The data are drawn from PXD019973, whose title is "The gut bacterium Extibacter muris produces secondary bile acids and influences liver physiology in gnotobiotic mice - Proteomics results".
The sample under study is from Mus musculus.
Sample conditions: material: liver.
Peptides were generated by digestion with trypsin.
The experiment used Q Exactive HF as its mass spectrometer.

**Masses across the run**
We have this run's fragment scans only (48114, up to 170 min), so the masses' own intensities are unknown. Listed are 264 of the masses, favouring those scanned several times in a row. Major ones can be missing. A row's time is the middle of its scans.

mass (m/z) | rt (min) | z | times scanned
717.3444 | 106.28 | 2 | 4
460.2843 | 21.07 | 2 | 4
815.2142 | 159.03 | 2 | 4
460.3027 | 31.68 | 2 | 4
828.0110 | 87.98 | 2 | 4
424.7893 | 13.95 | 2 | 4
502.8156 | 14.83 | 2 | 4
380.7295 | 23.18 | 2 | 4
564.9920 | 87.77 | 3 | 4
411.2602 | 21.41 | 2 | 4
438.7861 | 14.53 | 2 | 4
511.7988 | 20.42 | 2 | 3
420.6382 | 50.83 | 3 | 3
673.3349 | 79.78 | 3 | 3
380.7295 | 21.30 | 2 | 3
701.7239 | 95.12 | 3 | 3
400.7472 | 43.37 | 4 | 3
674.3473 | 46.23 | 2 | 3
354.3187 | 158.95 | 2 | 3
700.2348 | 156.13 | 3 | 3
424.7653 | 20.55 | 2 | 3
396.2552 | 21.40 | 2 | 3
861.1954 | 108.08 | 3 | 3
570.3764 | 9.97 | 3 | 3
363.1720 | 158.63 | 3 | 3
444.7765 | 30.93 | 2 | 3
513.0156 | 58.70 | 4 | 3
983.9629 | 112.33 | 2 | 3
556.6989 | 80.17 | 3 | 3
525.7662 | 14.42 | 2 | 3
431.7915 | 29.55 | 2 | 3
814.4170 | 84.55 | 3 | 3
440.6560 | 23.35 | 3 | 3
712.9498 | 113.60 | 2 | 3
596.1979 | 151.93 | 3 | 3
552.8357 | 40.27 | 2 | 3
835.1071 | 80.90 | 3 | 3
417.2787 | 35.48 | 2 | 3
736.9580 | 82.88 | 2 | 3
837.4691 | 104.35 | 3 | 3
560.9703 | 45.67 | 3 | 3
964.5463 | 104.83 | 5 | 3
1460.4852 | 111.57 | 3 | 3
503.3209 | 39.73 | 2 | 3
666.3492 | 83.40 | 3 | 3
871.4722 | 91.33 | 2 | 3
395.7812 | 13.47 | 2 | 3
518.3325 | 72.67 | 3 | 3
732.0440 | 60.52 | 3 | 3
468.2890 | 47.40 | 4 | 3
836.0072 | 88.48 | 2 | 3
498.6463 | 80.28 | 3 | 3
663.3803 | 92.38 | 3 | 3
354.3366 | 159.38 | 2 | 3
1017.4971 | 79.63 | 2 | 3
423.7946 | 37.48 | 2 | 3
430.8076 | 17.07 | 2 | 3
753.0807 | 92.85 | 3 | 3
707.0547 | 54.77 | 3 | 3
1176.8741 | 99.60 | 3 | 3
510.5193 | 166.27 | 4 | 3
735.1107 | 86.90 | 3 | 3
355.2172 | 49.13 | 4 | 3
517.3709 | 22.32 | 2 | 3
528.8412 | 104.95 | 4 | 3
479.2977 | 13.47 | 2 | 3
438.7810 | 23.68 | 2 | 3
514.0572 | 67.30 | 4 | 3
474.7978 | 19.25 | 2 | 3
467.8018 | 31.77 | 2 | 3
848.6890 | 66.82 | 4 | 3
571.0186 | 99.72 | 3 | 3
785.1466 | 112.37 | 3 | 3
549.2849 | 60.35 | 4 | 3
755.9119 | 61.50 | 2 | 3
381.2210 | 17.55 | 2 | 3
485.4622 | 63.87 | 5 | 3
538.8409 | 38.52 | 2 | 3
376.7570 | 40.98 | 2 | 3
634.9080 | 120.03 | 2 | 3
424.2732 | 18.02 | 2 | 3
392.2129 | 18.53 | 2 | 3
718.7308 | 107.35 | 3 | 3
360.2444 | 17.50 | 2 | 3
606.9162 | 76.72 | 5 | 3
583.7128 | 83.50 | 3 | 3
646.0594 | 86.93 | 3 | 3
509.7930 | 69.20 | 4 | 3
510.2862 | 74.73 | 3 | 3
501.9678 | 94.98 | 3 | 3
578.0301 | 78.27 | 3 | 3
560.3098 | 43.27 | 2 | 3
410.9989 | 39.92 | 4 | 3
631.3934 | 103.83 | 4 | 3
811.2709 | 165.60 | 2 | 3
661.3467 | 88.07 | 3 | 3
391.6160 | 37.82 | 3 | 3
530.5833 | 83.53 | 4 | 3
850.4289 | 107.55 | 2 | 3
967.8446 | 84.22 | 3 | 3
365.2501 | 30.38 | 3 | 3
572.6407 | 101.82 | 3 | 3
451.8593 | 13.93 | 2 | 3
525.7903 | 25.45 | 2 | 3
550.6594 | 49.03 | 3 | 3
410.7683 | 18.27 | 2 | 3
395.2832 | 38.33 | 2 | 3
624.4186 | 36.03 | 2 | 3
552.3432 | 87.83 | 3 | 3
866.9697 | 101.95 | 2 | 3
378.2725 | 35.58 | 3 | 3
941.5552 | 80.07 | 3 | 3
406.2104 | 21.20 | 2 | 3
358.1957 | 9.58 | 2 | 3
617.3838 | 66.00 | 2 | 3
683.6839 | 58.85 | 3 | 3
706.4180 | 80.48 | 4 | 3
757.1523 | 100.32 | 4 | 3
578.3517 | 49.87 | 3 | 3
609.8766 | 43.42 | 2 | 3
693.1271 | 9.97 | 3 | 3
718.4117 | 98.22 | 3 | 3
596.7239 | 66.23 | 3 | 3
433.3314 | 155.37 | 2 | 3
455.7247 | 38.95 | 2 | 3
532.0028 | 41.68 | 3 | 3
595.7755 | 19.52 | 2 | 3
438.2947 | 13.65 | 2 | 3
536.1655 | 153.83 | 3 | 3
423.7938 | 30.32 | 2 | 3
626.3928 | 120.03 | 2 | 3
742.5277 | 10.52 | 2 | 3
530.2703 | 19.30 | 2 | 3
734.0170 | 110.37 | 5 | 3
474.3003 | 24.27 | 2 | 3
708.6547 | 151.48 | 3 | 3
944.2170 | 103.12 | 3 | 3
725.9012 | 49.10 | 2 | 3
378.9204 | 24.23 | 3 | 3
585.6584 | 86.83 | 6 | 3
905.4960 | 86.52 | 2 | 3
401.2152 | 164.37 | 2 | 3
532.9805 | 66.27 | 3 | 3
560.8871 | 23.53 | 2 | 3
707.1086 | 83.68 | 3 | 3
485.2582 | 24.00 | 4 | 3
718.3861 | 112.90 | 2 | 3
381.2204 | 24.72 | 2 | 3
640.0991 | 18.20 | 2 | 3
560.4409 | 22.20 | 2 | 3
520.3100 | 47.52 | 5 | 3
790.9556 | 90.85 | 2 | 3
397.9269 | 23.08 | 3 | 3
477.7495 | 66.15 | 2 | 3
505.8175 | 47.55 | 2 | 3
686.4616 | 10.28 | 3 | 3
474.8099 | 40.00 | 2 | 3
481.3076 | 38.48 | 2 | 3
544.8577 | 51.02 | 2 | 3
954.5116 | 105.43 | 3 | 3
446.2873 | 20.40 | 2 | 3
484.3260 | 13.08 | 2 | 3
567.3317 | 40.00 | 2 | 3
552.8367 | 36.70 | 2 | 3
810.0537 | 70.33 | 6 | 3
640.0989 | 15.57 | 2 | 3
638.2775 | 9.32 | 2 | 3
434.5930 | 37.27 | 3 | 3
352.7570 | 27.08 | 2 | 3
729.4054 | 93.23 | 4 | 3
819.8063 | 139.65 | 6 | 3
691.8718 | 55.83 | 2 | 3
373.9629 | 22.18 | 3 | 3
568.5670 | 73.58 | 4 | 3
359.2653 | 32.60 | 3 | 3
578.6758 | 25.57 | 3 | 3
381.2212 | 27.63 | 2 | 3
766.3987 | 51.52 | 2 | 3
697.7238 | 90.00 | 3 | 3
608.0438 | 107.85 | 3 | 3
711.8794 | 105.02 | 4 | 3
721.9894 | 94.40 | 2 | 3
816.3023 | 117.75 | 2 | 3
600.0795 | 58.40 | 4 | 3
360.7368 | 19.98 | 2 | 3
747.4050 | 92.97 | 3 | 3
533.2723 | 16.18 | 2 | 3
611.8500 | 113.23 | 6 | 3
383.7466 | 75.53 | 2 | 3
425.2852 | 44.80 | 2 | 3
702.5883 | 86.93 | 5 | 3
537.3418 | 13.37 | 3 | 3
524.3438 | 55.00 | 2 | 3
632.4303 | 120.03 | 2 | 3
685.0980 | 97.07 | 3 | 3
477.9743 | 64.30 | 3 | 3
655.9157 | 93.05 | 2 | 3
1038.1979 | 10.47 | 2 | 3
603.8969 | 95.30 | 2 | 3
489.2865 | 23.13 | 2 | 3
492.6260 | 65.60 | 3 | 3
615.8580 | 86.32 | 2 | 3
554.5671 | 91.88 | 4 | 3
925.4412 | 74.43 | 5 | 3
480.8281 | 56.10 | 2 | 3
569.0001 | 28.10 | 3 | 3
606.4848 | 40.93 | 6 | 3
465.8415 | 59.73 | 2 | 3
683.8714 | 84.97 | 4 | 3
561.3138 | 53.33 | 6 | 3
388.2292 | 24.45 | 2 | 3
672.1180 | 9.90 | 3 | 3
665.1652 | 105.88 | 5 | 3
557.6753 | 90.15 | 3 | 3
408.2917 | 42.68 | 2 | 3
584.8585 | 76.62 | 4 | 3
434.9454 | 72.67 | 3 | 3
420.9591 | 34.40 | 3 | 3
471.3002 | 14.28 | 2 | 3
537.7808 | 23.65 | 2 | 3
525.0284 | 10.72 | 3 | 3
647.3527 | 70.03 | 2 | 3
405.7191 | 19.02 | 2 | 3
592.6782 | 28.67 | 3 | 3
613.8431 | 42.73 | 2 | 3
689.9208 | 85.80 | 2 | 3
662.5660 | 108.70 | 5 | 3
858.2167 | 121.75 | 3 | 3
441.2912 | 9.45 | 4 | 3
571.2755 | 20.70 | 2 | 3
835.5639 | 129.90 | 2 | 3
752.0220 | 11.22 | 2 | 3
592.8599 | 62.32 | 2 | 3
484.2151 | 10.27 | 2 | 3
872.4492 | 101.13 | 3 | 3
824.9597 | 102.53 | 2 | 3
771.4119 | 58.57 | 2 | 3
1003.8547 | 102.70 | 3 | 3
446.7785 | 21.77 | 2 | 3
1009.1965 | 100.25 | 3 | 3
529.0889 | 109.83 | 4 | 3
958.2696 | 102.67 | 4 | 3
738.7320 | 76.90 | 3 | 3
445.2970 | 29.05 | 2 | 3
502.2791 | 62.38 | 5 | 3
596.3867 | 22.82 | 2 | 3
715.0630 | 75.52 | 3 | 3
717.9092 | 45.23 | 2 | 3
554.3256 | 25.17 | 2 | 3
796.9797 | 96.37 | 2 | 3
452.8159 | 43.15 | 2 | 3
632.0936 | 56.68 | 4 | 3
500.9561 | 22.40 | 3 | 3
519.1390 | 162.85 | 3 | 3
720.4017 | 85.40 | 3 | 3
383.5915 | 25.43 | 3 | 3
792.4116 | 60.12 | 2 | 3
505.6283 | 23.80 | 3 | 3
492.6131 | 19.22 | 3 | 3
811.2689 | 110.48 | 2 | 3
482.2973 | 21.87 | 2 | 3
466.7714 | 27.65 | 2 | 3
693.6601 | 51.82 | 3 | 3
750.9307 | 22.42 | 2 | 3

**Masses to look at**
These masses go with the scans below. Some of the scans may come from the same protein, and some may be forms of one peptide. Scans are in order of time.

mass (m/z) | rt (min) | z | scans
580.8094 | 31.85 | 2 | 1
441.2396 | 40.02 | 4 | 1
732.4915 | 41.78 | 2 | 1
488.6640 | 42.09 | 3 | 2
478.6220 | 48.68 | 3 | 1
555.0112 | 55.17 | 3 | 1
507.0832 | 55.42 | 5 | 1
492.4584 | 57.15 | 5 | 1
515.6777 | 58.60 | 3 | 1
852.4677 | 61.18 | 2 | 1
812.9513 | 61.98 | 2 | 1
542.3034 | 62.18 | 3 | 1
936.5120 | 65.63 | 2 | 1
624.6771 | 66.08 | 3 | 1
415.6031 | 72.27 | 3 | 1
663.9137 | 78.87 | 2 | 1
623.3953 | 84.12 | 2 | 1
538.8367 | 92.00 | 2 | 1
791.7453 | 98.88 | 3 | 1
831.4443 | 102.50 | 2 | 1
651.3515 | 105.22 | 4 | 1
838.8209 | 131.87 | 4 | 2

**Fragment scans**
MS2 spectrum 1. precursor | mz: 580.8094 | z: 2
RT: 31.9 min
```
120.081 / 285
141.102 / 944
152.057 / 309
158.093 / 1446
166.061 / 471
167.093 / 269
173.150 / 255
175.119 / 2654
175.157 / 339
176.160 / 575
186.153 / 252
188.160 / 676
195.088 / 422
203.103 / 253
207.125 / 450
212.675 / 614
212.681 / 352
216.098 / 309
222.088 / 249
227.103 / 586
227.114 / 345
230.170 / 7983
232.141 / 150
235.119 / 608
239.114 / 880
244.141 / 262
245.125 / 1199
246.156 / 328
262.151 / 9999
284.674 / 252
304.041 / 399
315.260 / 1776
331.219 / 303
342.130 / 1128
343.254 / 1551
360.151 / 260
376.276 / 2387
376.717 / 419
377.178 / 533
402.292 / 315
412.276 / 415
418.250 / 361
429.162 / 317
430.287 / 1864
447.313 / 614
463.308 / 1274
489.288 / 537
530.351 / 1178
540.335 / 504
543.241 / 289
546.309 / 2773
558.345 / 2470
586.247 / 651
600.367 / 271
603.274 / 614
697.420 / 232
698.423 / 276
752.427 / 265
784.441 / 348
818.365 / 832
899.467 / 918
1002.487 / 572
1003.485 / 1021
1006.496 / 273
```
Top hit: (+229.16)-ISQPEDSR
Conf.: 99%
From: SUZ RNA-binding domain-containing (Szrd1, Q6NXN1)
Matched peaks: y1-NH3 at 158.093; y1 at 175.119; internal SQ at 216.098; internal PE at 227.103; intact tag at 230.170; y2-H2O at 244.141; y2-NH3 at 245.125; y2 at 262.151; a1 at 315.260; internal PED at 342.130; b1 at 343.254; y3-NH3 at 360.151; y3 at 377.178; a2 at 402.292; b2-H2O at 412.276; internal PEDS at 429.162; b2 at 430.287; a3 at 530.351; b3-H2O at 540.335; b3 at 558.345; y5-NH3 at 586.247; y5 at 603.274; b5 at 784.441; y7 at 818.365; b6 at 899.467

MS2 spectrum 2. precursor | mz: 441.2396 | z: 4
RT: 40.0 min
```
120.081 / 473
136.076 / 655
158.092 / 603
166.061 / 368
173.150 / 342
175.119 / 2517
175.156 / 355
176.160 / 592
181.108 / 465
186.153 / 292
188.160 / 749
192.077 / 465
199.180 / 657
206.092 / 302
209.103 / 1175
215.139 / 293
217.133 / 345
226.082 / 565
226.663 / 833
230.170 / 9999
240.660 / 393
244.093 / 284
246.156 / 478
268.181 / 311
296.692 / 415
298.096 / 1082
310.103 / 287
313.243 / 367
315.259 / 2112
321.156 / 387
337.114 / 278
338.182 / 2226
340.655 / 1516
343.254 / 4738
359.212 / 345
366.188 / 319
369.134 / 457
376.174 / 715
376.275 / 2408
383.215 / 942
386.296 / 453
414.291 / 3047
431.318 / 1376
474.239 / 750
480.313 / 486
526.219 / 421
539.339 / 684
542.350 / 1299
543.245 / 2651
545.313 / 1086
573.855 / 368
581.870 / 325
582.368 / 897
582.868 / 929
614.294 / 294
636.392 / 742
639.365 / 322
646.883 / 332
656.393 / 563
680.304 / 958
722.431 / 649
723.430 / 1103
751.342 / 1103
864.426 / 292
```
Top hit: (+229.16)-LAQNELIAHC(+57.02)HAR
Conf.: 99%
From: Aldo-keto reductase family 1 member A1 (Akr1a1, Q9JII6)
Matched peaks: y1-NH3 at 158.092; y1 at 175.119; intact tag at 230.170; y2 at 246.156; a1 at 315.259; y5++ at 340.655; b1 at 343.254; y3-NH3 at 366.188; internal AHC(+57.02) at 369.134; y6++ at 376.174; y3 at 383.215; a2 at 386.296; b2 at 414.291; y4-NH3 at 526.219; b3 at 542.350; y4 at 543.245; b4-NH3 at 639.365; b4 at 656.393; y5 at 680.304; y6 at 751.342; y7 at 864.426

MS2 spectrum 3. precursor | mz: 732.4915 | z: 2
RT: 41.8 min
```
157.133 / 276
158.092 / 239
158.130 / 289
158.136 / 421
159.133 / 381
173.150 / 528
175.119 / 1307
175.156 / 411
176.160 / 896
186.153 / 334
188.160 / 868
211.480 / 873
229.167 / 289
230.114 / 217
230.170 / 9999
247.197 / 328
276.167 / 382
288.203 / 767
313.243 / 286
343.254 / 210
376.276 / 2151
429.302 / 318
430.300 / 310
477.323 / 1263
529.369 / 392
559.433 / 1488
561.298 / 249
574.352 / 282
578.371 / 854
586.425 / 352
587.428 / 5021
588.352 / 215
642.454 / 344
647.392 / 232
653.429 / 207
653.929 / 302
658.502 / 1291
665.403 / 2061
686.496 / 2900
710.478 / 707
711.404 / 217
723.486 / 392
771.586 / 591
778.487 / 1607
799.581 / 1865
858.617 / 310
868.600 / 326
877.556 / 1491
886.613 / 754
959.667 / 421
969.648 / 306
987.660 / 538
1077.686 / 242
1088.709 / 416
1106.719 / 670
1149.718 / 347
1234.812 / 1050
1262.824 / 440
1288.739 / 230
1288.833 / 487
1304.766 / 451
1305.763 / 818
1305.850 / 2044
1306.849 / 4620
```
Top hit: (+229.16)-K(+229.16)VISTTK(+229.16)
Conf.: 99%
From: 2-iminobutanoate/2-iminopropanoate deaminase (Rida, P52760) (or a close relative)
Matched peaks: intact tag at 230.170; y1 at 376.276; y2 at 477.323; a1 at 559.433; y3 at 578.371; b1 at 587.428; y4-H2O at 647.392; a2 at 658.502; y4 at 665.403; b2 at 686.496; parent-H2O++ at 723.486; a3 at 771.586; y5 at 778.487; b3 at 799.581; a4 at 858.617; b4-H2O at 868.600; y6 at 877.556; b4 at 886.613; a5 at 959.667; b5-H2O at 969.648; b5 at 987.660; b6 at 1088.709

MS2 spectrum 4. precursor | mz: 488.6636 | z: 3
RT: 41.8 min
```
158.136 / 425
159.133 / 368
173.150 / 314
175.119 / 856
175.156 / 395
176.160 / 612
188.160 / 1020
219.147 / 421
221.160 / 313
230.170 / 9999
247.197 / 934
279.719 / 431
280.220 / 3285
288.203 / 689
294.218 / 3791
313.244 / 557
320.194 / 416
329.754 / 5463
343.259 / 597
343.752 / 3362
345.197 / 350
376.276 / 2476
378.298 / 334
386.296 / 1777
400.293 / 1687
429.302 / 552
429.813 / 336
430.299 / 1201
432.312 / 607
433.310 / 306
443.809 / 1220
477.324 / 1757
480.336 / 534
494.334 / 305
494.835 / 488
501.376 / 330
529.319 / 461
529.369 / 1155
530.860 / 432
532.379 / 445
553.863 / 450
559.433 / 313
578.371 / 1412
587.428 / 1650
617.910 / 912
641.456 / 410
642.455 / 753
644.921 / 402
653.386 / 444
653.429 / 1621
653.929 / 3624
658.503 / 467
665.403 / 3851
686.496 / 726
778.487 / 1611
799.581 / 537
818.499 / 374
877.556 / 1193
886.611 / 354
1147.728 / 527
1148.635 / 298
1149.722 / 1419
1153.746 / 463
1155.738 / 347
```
Same neutral mass as scan 3, at another charge and at about the same time. Shared peaks include scan 3's b3, b4, y1, y2, y3, y4, y5 and y6.
Top hit: (+229.16)-K(+229.16)VISTTK(+229.16)
Conf.: 99%
From: 2-iminobutanoate/2-iminopropanoate deaminase (Rida, P52760) (or a close relative)
Matched peaks: intact tag at 230.170; b1++ at 294.218; b2++ at 343.752; y1 at 376.276; b3++ at 400.293; b4++ at 443.809; y2 at 477.324; b5++ at 494.334; a1 at 559.433; y3 at 578.371; b1 at 587.428; a2 at 658.503; y4 at 665.403; b2 at 686.496; y5 at 778.487; b3 at 799.581; y6 at 877.556; b4 at 886.611

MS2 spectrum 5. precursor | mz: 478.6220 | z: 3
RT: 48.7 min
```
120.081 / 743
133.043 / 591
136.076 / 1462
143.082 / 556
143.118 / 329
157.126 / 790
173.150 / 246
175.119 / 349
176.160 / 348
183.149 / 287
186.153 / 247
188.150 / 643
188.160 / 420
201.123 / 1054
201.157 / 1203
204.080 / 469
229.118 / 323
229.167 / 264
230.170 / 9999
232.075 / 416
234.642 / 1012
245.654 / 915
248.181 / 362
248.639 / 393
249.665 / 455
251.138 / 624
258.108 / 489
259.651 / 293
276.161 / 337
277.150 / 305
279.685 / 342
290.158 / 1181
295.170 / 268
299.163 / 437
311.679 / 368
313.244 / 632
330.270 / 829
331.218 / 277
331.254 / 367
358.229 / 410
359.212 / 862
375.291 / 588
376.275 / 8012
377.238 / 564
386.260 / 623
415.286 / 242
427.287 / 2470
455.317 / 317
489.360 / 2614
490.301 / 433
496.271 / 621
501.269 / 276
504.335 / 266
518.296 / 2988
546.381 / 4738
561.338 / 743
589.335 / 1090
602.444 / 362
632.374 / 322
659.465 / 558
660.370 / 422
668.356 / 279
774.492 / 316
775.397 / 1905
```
Top hit: K(+229.16)C(+57.02)AADLGLK(+229.16)
Conf.: 85%
Also possible: (+229.16)-KC(+57.02)AADLGLK(+229.16) (prob. 5%)
From: Adenosine 5'-monophosphoramidase HINT1 (Hint1, P70349)
Matched peaks under the best match: immonium C(cam) at 133.043; internal AA at 143.082; internal DL-CO at 201.123; internal C(+57.02)A-CO at 204.080; internal DL at 229.118; intact tag at 230.170; internal C(+57.02)A at 232.075; b2-NH3++ at 251.138; internal AAD at 258.108; b2++ at 259.651; b3++ at 295.170; a1 at 330.270; y1 at 376.275; y2 at 489.360; a2 at 490.301; b2-NH3 at 501.269; b2 at 518.296; y3 at 546.381; a3 at 561.338; b3 at 589.335; a4 at 632.374; y4 at 659.465; b4 at 660.370; y5 at 774.492; b5 at 775.397

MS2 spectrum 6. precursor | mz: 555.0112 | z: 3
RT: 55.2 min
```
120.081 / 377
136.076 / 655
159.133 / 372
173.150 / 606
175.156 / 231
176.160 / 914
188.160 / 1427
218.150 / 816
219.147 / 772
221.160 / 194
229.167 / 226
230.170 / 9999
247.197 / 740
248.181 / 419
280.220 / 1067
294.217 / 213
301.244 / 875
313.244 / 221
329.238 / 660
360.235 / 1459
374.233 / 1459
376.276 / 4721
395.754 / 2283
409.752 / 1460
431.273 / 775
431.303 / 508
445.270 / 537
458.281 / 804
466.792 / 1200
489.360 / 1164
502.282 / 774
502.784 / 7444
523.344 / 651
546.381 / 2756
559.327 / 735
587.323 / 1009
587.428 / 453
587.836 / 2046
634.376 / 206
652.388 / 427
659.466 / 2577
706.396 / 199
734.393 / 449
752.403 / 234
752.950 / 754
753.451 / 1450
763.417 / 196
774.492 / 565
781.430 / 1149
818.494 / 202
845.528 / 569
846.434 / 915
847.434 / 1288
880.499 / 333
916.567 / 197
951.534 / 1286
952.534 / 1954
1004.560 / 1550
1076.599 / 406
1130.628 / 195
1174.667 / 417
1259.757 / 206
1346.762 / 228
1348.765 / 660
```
Compared with scan 5, this peptide measures about 229.17 Da heavier. Recurring here: scan 5's y1, y2, y3, y4 and y5. Moved by the same mass, divided by the ion's charge: that scan's b2++ to 374.233, b3 to 818.494, b3++ to 409.752, b5 to 1004.560.
Top hit: (+229.16)-K(+229.16)C(+57.02)AADLGLK(+229.16)
Conf.: 99%
From: Adenosine 5'-monophosphoramidase HINT1 (Hint1, P70349)
Matched peaks: intact tag at 230.170; b1++ at 294.217; b2++ at 374.233; y1 at 376.276; b3++ at 409.752; b4++ at 445.270; y2 at 489.360; b5++ at 502.784; y3 at 546.381; b6++ at 559.327; b1 at 587.428; b7++ at 587.836; y4 at 659.466; y5 at 774.492; b3 at 818.494; y6 at 845.528; y7 at 916.567; b5 at 1004.560; y8 at 1076.599; b7 at 1174.667

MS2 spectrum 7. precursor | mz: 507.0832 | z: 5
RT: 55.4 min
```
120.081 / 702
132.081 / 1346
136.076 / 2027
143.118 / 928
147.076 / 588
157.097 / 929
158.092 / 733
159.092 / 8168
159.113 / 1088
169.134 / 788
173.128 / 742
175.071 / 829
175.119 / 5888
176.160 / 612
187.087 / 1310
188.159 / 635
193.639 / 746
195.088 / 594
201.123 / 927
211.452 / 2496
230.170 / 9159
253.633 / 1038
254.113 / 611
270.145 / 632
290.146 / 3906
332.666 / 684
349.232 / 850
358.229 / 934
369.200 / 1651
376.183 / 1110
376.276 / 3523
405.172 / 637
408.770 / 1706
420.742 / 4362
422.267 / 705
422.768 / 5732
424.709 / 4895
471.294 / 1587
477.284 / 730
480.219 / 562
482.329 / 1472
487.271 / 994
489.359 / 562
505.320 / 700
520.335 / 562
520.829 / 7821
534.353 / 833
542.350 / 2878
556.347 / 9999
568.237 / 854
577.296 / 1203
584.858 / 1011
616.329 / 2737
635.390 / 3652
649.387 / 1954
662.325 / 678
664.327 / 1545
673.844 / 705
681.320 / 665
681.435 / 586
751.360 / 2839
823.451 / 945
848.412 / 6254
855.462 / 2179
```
Top hit: (+229.16)-QEK(+229.16)PVAWLSSVPSSAHGHR
Conf.: 99%
From: CD1d1 antigen (Cd1d1, A0A0R4J090)
Matched peaks: internal SS-CO at 147.076; y1-NH3 at 158.092; immonium W at 159.092; internal LS-CO at 173.128; internal SS at 175.071; y1 at 175.119; internal HG at 195.088; internal LS at 201.123; intact tag at 230.170; y4++ at 253.633; y6++ at 332.666; b1 at 358.229; y3 at 369.200; y7++ at 376.183; b3++ at 422.768; y8++ at 424.709; b4++ at 471.294; internal PSSAH at 480.219; b2 at 487.271; b5++ at 520.829; b6++ at 556.347; y5 at 577.296; b7++ at 649.387; y6 at 664.327; y7 at 751.360; y8 at 848.412

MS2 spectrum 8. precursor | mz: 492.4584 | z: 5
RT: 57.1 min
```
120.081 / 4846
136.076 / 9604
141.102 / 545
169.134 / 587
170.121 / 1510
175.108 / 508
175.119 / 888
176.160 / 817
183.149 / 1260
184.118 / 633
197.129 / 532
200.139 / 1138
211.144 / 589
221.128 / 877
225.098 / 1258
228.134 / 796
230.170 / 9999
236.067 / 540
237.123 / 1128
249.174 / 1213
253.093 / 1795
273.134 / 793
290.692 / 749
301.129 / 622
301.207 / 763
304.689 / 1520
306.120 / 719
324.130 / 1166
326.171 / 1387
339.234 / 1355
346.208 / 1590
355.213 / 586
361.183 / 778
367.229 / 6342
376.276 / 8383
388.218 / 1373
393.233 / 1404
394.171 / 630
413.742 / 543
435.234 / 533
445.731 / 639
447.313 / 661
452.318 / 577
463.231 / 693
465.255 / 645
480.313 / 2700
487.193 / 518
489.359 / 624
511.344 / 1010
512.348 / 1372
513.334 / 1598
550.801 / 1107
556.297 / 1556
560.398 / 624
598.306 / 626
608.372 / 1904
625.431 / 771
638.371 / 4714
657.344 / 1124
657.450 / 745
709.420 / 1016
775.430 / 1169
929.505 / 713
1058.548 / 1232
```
Top hit: (+229.16)-HLQTYGEHYPLDHFDK(+229.16)
Conf.: 99%
From: a variant or close relative of 2-oxoisovalerate dehydrogenase subunit alpha, mitochondrial (Bckdha, P50136)
Matched peaks: immonium F at 120.081; immonium Y at 136.076; internal PL-CO at 183.149; b1++ at 184.118; internal PL at 211.144; internal DH-CO at 225.098; intact tag at 230.170; internal DH at 253.093; internal HY-CO at 273.134; internal HY at 301.129; b3++ at 304.689; internal GEH-H2O at 306.120; internal GEH at 324.130; internal PLD at 326.171; a1 at 339.234; b4-H2O++ at 346.208; b4++ at 355.213; b1 at 367.229; y1 at 376.276; y4++ at 388.218; y5++ at 445.731; a2 at 452.318; internal PLDH at 463.231; b6++ at 465.255; b2 at 480.313; internal YGEH at 487.193; y7++ at 550.801; b8++ at 598.306; b3 at 608.372; y3 at 638.371; b4 at 709.420; y4 at 775.430; b6 at 929.505; b7 at 1058.548

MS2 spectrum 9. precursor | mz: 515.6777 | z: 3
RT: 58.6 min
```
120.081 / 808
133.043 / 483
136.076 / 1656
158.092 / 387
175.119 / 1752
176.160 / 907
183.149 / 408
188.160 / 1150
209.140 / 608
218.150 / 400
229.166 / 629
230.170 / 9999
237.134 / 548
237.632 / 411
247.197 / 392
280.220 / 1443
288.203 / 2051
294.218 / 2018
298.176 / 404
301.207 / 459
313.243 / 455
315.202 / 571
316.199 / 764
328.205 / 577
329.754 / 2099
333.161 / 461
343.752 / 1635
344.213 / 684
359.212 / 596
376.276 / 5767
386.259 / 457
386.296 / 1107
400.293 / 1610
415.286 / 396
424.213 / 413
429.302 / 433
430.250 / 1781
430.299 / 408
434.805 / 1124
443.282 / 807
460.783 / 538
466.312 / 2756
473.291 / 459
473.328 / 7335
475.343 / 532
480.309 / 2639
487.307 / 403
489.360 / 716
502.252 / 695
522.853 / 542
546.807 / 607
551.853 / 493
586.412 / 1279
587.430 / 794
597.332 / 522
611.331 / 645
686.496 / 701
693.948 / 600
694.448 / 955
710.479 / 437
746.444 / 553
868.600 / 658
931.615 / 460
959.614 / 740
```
Top hit: (+229.16)-K(+229.16)VIC(+57.02)IPK(+229.16)
Conf.: 99%
From: Aldo-keto reductase family 1 member A1 (Akr1a1, Q9JII6)
Matched peaks: immonium C(cam) at 133.043; intact tag at 230.170; b1++ at 294.218; b2++ at 343.752; y1 at 376.276; b3++ at 400.293; y2 at 473.328; b4++ at 480.309; y3 at 586.412; b1 at 587.430; b2 at 686.496; y4 at 746.444; a4 at 931.615; b4 at 959.614

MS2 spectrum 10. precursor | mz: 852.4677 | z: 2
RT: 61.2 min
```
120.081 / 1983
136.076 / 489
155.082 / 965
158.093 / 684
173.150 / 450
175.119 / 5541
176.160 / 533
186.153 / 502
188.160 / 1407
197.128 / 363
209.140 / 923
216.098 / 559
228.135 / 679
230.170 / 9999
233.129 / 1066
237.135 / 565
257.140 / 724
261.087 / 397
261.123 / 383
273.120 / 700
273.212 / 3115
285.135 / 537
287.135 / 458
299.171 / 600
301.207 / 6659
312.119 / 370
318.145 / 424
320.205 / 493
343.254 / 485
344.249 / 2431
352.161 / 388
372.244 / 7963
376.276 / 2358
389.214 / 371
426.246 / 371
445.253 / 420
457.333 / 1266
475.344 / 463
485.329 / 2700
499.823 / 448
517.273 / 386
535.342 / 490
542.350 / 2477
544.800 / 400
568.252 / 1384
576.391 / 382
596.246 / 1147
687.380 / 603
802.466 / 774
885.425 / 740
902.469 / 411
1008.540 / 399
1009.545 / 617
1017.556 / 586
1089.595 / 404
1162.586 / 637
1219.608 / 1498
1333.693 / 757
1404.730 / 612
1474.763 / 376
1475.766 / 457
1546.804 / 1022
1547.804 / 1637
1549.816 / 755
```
Top hit: (+229.16)-AAIGPYSQAVQVDR
Conf.: 99%
From: 2-iminobutanoate/2-iminopropanoate deaminase (Rida, P52760)
Matched peaks: immonium Y at 136.076; internal GP at 155.082; y1-NH3 at 158.093; y1 at 175.119; internal SQ at 216.098; internal VQ at 228.135; intact tag at 230.170; internal PY-CO at 233.129; internal PY at 261.123; y2-NH3 at 273.120; a1 at 273.212; internal SQA at 287.135; internal QAV at 299.171; b1 at 301.207; internal GPY at 318.145; a2 at 344.249; b2 at 372.244; y3 at 389.214; a3 at 457.333; b3 at 485.329; y4 at 517.273; b4 at 542.350; y6 at 687.380; b6 at 802.466; y8 at 902.469; b8 at 1017.556; y10 at 1162.586; y11 at 1219.608

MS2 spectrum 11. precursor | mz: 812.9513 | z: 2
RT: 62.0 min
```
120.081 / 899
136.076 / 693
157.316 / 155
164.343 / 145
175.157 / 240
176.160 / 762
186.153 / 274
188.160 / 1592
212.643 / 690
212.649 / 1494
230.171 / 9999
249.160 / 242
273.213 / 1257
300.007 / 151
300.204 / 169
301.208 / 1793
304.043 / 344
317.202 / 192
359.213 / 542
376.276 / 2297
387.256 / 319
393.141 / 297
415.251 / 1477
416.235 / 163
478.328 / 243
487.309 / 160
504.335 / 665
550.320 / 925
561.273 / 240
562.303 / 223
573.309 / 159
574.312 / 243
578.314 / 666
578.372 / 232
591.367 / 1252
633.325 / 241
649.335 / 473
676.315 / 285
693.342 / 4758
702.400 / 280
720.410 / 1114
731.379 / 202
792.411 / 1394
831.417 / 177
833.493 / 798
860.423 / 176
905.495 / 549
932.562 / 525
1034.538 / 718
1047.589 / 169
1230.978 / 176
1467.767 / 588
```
Top hit: (+229.16)-ANYDVLESQK(+229.16)
Conf.: 99%
From: 26S proteasome non-ATPase regulatory subunit 9 (Psmd9, Q9CR00)
Matched peaks: immonium Y at 136.076; intact tag at 230.171; a1 at 273.213; b1 at 301.208; y1 at 376.276; a2 at 387.256; internal NYD at 393.141; b2 at 415.251; y2-NH3 at 487.309; y2 at 504.335; a3 at 550.320; b3 at 578.314; y3 at 591.367; b4-NH3 at 676.315; b4 at 693.342; y4-H2O at 702.400; y4 at 720.410; b5 at 792.411; y5 at 833.493; b6 at 905.495; y6 at 932.562; b7 at 1034.538; y7 at 1047.589

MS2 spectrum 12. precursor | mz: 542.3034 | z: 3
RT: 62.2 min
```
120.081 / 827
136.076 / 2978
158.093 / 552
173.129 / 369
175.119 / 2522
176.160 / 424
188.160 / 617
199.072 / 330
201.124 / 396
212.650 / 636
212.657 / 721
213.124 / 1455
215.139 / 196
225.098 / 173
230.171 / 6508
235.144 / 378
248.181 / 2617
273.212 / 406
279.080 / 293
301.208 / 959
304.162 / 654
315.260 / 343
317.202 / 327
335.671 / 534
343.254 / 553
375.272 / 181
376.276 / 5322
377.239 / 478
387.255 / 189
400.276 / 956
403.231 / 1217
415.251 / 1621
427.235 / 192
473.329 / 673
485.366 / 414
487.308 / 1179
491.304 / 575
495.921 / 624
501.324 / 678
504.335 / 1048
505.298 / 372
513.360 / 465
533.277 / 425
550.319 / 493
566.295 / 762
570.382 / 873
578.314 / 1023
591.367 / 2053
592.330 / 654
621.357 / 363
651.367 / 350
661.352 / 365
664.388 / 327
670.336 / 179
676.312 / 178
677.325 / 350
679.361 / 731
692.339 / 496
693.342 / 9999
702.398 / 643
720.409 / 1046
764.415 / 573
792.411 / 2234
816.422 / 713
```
The same neutral mass as scan 11, at another charge and at about the same time. Recurring here: that scan's b2, b3, b4, b5, y1, y2, y3 and y4.
Top hit: (+229.16)-ANYDVLESQK(+229.16)
Conf.: 99%
From: 26S proteasome non-ATPase regulatory subunit 9 (Psmd9, Q9CR00)
Matched peaks: immonium Y at 136.076; intact tag at 230.171; a1 at 273.212; b1 at 301.208; y1 at 376.276; a2 at 387.255; b2 at 415.251; y2-NH3 at 487.308; y2 at 504.335; a3 at 550.319; b3 at 578.314; y3 at 591.367; b4-NH3 at 676.312; b4 at 693.342; y4-H2O at 702.398; y4 at 720.409; a5 at 764.415; b5 at 792.411

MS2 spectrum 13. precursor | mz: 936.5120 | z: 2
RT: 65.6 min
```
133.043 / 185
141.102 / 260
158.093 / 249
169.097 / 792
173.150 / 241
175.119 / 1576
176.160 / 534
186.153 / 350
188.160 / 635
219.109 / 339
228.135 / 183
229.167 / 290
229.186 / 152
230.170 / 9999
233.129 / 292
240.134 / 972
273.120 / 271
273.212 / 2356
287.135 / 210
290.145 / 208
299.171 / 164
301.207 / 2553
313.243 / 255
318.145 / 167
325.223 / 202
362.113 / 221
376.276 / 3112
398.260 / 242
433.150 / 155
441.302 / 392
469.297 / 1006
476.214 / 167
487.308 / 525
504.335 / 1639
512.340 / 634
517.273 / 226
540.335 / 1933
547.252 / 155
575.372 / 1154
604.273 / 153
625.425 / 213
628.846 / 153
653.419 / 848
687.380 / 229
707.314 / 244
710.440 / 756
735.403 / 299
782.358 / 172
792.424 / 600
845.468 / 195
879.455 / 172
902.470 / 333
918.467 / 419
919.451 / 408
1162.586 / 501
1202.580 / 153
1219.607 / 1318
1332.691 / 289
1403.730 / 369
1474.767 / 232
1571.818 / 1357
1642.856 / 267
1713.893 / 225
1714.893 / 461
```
Relative to scan 10, this peptide measures about 168.09 Da heavier. The peaks in common include that scan's b1, y1, y4, y6, y8, y10 and y11. Moved by the same mass: that scan's b2 to 540.335 (b4 here), b3 to 653.419 (b5 here), b4 to 710.440 (b6 here).
Top hit: (+229.16)-APAAIGPYSQAVQVDR
Conf.: 99%
From: 2-iminobutanoate/2-iminopropanoate deaminase (Rida, P52760)
Matched peaks: y1-NH3 at 158.093; y1 at 175.119; intact tag at 230.170; internal PAA at 240.134; y2-NH3 at 273.120; a1 at 273.212; internal SQA at 287.135; y2 at 290.145; internal QAV at 299.171; b1 at 301.207; internal GPY at 318.145; b2 at 398.260; a3 at 441.302; b3 at 469.297; internal PYSQ at 476.214; a4 at 512.340; y4 at 517.273; b4 at 540.335; internal PYSQA at 547.252; a5 at 625.425; b5 at 653.419; y6 at 687.380; b6 at 710.440; y8 at 902.470; y10 at 1162.586; y11-NH3 at 1202.580; y11 at 1219.607; y12 at 1332.691; y13 at 1403.730; y14 at 1474.767; y15 at 1571.818

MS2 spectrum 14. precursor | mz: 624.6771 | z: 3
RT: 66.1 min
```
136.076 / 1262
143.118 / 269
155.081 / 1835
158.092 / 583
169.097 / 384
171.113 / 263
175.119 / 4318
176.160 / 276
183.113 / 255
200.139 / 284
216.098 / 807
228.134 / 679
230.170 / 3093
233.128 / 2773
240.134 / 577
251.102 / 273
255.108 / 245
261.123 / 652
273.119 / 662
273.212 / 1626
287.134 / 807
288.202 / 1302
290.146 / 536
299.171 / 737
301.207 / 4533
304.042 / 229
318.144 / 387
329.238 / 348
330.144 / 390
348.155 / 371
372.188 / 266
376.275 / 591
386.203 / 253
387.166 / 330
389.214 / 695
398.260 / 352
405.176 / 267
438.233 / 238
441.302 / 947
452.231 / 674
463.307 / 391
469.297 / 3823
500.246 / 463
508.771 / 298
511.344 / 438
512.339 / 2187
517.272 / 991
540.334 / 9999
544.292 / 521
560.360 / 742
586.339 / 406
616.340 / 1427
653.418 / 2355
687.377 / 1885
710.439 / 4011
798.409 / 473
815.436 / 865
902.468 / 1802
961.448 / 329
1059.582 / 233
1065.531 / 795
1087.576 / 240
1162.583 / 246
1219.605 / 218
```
The same neutral mass as scan 13, in a different charge state and at about the same time. Shared peaks include scan 13's b6, y1, y2, y4, y6, y8, y10 and y11.
Top hit: (+229.16)-APAAIGPYSQAVQVDR
Conf.: 99%
From: 2-iminobutanoate/2-iminopropanoate deaminase (Rida, P52760)
Matched peaks: immonium Y at 136.076; internal IG-CO at 143.118; internal GP at 155.081; y1-NH3 at 158.092; internal PA at 169.097; internal IG at 171.113; y1 at 175.119; internal VQ-CO at 200.139; internal SQ at 216.098; internal VQ at 228.134; intact tag at 230.170; internal PY-CO at 233.128; internal PAA at 240.134; internal YS at 251.102; internal PY at 261.123; y2-NH3 at 273.119; a1 at 273.212; internal SQA at 287.134; y2 at 290.146; internal QAV at 299.171; b1 at 301.207; internal GPY at 318.144; internal PYS-H2O at 330.144; internal PYS at 348.155; y3-NH3 at 372.188; internal SQAV at 386.203; y3 at 389.214; b2 at 398.260; internal GPYS at 405.176; a3 at 441.302; b3 at 469.297; y4-NH3 at 500.246; a4 at 512.339; y4 at 517.272; b4 at 540.334; y5 at 616.340; b5 at 653.418; y6 at 687.377; b6 at 710.439; y7-NH3 at 798.409; y7 at 815.436; y8 at 902.468; y9 at 1065.531; y10 at 1162.583; y11 at 1219.605

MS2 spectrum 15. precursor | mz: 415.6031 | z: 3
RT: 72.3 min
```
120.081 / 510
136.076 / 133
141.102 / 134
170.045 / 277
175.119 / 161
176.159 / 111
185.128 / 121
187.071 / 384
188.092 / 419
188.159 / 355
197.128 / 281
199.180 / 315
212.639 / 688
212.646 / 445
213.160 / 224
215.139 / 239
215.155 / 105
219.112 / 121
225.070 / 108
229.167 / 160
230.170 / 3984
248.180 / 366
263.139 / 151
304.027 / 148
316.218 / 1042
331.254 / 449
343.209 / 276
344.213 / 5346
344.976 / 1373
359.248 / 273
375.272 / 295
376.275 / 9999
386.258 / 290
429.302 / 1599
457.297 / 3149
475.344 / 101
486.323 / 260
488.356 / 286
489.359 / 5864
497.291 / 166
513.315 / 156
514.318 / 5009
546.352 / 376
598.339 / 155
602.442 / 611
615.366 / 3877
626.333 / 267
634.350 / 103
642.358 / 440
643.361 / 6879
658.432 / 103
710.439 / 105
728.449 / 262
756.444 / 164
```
Top hit: (+229.16)-NLGEILK(+229.16)
Conf.: 99%
From: 2-iminobutanoate/2-iminopropanoate deaminase (Rida, P52760) (or a close relative)
Matched peaks: internal GE at 187.071; intact tag at 230.170; a1 at 316.218; b1 at 344.213; y1-NH3 at 359.248; y1 at 376.275; a2 at 429.302; b2 at 457.297; a3 at 486.323; y2 at 489.359; b3-NH3 at 497.291; b3 at 514.318; y3 at 602.442; a4 at 615.366; b4-NH3 at 626.333; b4 at 643.361; a5 at 728.449; b5 at 756.444

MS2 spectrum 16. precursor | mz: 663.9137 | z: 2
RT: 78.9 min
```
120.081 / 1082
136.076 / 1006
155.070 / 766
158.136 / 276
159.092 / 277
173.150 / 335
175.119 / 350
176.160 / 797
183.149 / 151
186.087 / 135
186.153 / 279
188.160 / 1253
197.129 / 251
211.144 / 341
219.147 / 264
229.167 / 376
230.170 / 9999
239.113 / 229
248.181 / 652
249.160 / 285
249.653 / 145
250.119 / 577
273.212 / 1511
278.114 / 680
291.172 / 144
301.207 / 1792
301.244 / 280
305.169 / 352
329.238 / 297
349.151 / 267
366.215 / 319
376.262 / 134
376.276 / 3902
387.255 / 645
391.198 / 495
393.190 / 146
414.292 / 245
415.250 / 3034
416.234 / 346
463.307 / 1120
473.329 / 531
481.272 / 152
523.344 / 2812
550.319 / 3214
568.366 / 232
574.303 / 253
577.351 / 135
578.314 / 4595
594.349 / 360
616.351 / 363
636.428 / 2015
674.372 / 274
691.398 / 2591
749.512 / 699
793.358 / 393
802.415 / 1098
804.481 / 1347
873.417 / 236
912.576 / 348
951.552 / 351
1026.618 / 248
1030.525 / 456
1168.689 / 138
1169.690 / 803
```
Top hit: (+229.16)-VGTFGIFK(+229.16)
Conf.: 60%
Also possible: (+229.16)-QVAYIFK(+229.16) (prob. 30%)
From: RAB6A-GEF complex partner protein 2 (Rgp1, Q8BHT7), if the peptide is right
Matched peaks under the best match: immonium F at 120.081; intact tag at 230.170; a1 at 301.244; b1 at 329.238; y1 at 376.276; y2 at 523.344; y3 at 636.428; b5 at 691.398; b6 at 804.481; b7 at 951.552

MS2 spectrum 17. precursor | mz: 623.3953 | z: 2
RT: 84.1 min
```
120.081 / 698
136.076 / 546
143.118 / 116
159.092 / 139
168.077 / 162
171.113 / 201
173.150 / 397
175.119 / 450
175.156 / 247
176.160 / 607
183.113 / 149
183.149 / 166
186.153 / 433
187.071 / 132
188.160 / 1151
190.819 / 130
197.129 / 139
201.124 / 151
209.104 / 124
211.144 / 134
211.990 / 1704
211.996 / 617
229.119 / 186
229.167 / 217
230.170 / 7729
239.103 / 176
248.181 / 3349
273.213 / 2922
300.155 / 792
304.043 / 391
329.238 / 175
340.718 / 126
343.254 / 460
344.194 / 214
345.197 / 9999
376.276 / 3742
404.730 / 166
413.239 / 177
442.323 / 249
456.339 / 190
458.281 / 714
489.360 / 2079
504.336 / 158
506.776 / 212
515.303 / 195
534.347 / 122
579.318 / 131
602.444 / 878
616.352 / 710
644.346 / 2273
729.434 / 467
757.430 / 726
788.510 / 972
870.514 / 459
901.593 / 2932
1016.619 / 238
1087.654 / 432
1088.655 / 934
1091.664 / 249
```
Against scan 15, the neutral mass is about 0.99 Da heavier. Recurring here: that scan's y1, y2 and y3. Shifted by that mass: scan 15's b1 to 345.197, b2 to 458.281, b3 to 515.303, b4 to 644.346, b5 to 757.430.
Top hit: (+229.16)-N(+0.98)LGEILK(+229.16)
Conf.: 99%
From: 2-iminobutanoate/2-iminopropanoate deaminase (Rida, P52760) (or a close relative)
Matched peaks: internal LG-CO at 143.118; internal LG at 171.113; internal GE at 187.071; intact tag at 230.170; internal LGE at 300.155; b1 at 345.197; y1 at 376.276; internal LGEI at 413.239; b2 at 458.281; y2 at 489.360; b3 at 515.303; y3 at 602.444; a4 at 616.352; b4 at 644.346; a5 at 729.434; b5 at 757.430; y5 at 788.510; b6 at 870.514; y6 at 901.593

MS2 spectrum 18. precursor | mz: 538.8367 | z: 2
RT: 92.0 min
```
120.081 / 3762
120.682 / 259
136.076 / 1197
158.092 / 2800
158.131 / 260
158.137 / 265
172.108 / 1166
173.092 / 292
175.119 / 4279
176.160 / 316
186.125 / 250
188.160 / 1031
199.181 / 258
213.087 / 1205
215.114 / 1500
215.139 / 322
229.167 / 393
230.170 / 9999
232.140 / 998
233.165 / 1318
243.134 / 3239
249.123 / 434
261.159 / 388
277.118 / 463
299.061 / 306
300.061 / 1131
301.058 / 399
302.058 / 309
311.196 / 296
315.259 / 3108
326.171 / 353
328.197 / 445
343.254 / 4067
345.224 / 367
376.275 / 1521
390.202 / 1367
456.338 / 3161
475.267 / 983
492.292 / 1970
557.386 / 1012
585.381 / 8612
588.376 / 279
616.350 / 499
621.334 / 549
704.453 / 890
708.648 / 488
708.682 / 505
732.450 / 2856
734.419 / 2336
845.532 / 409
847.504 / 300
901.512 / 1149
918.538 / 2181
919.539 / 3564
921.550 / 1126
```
Top hit: (+229.16)-ILEFLGR
Conf.: 90%
Also possible: (+229.16)-LLEFIGR (prob. 10%)
From: Sulfotransferase 1A1 (Sult1a1, P52840)
Matched peaks under the best match: immonium F at 120.081; y1-NH3 at 158.092; y1 at 175.119; y2-NH3 at 215.114; internal LE-CO at 215.139; intact tag at 230.170; y2 at 232.140; internal FL-CO at 233.165; internal LE at 243.134; internal EF-CO at 249.123; internal FL at 261.159; internal EF at 277.118; a1 at 315.259; y3-NH3 at 328.197; b1 at 343.254; y3 at 345.224; internal LEF at 390.202; b2 at 456.338; y4-NH3 at 475.267; y4 at 492.292; a3 at 557.386; b3 at 585.381; y5 at 621.334; a4 at 704.453; b4 at 732.450; y6 at 734.419; b5 at 845.532

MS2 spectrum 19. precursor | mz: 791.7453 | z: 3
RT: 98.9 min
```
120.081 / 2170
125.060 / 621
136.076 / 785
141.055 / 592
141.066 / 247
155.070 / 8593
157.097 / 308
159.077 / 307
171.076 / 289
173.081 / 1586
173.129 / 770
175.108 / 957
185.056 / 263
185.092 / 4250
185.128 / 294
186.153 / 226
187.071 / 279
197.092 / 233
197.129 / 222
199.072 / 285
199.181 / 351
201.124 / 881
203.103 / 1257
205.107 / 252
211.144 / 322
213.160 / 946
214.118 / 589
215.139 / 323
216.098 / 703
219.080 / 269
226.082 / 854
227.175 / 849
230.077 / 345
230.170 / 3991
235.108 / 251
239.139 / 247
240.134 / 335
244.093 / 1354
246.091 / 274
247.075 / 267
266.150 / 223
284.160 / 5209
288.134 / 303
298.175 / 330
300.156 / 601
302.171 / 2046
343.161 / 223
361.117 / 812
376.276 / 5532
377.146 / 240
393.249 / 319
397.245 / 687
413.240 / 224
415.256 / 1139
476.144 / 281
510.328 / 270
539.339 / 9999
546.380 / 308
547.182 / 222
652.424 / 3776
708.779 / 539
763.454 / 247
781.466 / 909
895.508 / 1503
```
Top hit: TTVLLADMNDFGTVNEIYK(+229.16)
Conf.: 90%
From: 2-iminobutanoate/2-iminopropanoate deaminase (Rida, P52760)
Matched peaks: immonium F at 120.081; immonium Y at 136.076; internal GT-H2O at 141.066; internal GT at 159.077; internal TV-CO at 173.129; a2 at 175.108; b2-H2O at 185.092; internal LA at 185.128; internal AD at 187.071; internal LL-CO at 199.181; internal TV at 201.124; b2 at 203.103; internal VL at 213.160; internal VN at 214.118; internal NE-CO at 216.098; internal DM-CO at 219.080; internal NE-H2O at 226.082; internal LL at 227.175; internal ND at 230.077; intact tag at 230.170; internal NE at 244.093; internal MN at 246.091; internal DM at 247.075; b3-H2O at 284.160; internal LAD at 300.156; b3 at 302.171; internal VNE at 343.161; internal DMN at 361.117; y1 at 376.276; internal NDF at 377.146; b4-H2O at 397.245; internal LLAD at 413.240; b4 at 415.256; internal DMND at 476.144; b5-H2O at 510.328; y2 at 539.339; y3 at 652.424; y4-H2O at 763.454; y4 at 781.466; y5 at 895.508

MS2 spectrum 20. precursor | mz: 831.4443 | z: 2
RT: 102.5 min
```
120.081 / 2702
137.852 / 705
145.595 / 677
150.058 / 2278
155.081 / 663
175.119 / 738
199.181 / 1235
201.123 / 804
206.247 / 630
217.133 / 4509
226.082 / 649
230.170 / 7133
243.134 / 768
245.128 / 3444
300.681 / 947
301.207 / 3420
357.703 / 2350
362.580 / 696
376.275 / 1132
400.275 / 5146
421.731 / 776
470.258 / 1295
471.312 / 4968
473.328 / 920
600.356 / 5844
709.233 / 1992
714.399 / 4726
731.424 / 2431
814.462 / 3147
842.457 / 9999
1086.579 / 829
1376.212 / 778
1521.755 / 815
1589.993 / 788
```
Top hit: (+229.16)-AVAENQPFLIEAM
Conf.: 99%
From: 2-oxoisovalerate dehydrogenase subunit alpha, mitochondrial (Bckdha, P50136)
Matched peaks: immonium F at 120.081; y1 at 150.058; internal PF-CO at 217.133; intact tag at 230.170; internal IE at 243.134; internal PF at 245.128; b1 at 301.207; b2 at 400.275; b3 at 471.312; b4 at 600.356; b5 at 714.399; a6 at 814.462; b6 at 842.457; b8 at 1086.579

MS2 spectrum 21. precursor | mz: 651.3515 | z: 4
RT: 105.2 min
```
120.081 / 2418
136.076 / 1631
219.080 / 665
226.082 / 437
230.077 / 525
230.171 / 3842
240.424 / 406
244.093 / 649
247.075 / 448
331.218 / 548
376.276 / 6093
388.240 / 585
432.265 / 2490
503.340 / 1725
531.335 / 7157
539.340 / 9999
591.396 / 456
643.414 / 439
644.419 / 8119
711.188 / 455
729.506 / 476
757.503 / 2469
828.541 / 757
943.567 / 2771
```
Compared with scan 19, this peptide measures about 229.16 Da heavier. Shared peaks include that scan's y1 and y2. Moved by the same mass: scan 19's b2 to 432.265, b3 to 531.335, b4 to 644.419.
Top hit: (+229.16)-TTVLLADMNDFGTVNEIYK(+229.16)
Conf.: 99%
From: 2-iminobutanoate/2-iminopropanoate deaminase (Rida, P52760)
Matched peaks: immonium F at 120.081; immonium Y at 136.076; internal DM-CO at 219.080; internal NE-H2O at 226.082; internal ND at 230.077; intact tag at 230.171; internal NE at 244.093; internal DM at 247.075; b1 at 331.218; y1 at 376.276; b2 at 432.265; a3 at 503.340; b3 at 531.335; y2 at 539.340; b4 at 644.419; a5 at 729.506; b5 at 757.503; b6 at 828.541; b7 at 943.567

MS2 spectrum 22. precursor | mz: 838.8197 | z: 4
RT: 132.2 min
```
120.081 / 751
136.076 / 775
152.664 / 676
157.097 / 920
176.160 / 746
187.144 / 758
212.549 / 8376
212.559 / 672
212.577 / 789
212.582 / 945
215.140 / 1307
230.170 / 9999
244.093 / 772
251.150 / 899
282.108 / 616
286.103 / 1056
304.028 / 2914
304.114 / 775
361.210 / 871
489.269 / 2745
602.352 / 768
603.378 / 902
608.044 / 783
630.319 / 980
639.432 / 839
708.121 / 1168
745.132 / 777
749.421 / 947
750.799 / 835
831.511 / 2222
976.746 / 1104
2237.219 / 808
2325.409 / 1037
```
Top hit: no peptide assigned

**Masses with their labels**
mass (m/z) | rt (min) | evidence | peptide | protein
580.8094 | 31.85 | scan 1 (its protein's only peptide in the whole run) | (+229.16)-ISQPEDSR | Szrd1 (rests on one peptide)
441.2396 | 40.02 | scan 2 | (+229.16)-LAQNELIAHC(+57.02)HAR | Akr1a1
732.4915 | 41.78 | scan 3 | (+229.16)-K(+229.16)VISTTK(+229.16) | Rida (or a close relative)
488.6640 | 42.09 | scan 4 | (+229.16)-K(+229.16)VISTTK(+229.16) | Rida (or a close relative)
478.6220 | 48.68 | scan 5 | K(+229.16)C(+57.02)AADLGLK(+229.16) (site uncertain) | Hint1
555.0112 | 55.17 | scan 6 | (+229.16)-K(+229.16)C(+57.02)AADLGLK(+229.16) | Hint1
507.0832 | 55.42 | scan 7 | (+229.16)-QEK(+229.16)PVAWLSSVPSSAHGHR | Cd1d1
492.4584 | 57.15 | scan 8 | (+229.16)-HLQTYGEHYPLDHFDK(+229.16) | a variant or close relative of Bckdha
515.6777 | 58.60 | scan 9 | (+229.16)-K(+229.16)VIC(+57.02)IPK(+229.16) | Akr1a1
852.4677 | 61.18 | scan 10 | (+229.16)-AAIGPYSQAVQVDR | Rida
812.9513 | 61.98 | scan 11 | (+229.16)-ANYDVLESQK(+229.16) | Psmd9
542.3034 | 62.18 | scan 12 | (+229.16)-ANYDVLESQK(+229.16) | Psmd9
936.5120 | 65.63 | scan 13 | (+229.16)-APAAIGPYSQAVQVDR | Rida
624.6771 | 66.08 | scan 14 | (+229.16)-APAAIGPYSQAVQVDR | Rida
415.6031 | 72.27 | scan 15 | (+229.16)-NLGEILK(+229.16) | Rida (or a close relative)
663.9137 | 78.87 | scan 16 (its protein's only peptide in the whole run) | (+229.16)-VGTFGIFK(+229.16) (uncertain) | Rgp1, if the peptide is right (rests on one peptide)
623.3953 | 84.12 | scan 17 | (+229.16)-N(+0.98)LGEILK(+229.16) | Rida (or a close relative)
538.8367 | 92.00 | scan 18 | (+229.16)-ILEFLGR | Sult1a1
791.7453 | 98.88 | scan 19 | TTVLLADMNDFGTVNEIYK(+229.16) | Rida
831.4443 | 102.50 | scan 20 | (+229.16)-AVAENQPFLIEAM | Bckdha
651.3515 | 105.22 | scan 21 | (+229.16)-TTVLLADMNDFGTVNEIYK(+229.16) | Rida
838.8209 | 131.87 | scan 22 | unknown | -

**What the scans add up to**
- Scans 2 and 9: 2 peptides of Aldo-keto reductase family 1 member A1 (Akr1a1, Q9JII6). These scans cover residues 191-203 and 257-263 of its 325 residues.
- Scans 3, 4, 10, 13, 14, 15, 17, 19 and 21: 5 peptides of 2-iminobutanoate/2-iminopropanoate deaminase (Rida, P52760). These scans cover residues 7-29, 61-67 and 79-97 of its 135 residues. 2 of the peptides could also come from a close relative.
- Scans 8 and 20: 2 peptides of 2-oxoisovalerate dehydrogenase subunit alpha, mitochondrial (Bckdha, P50136) or of its close relatives.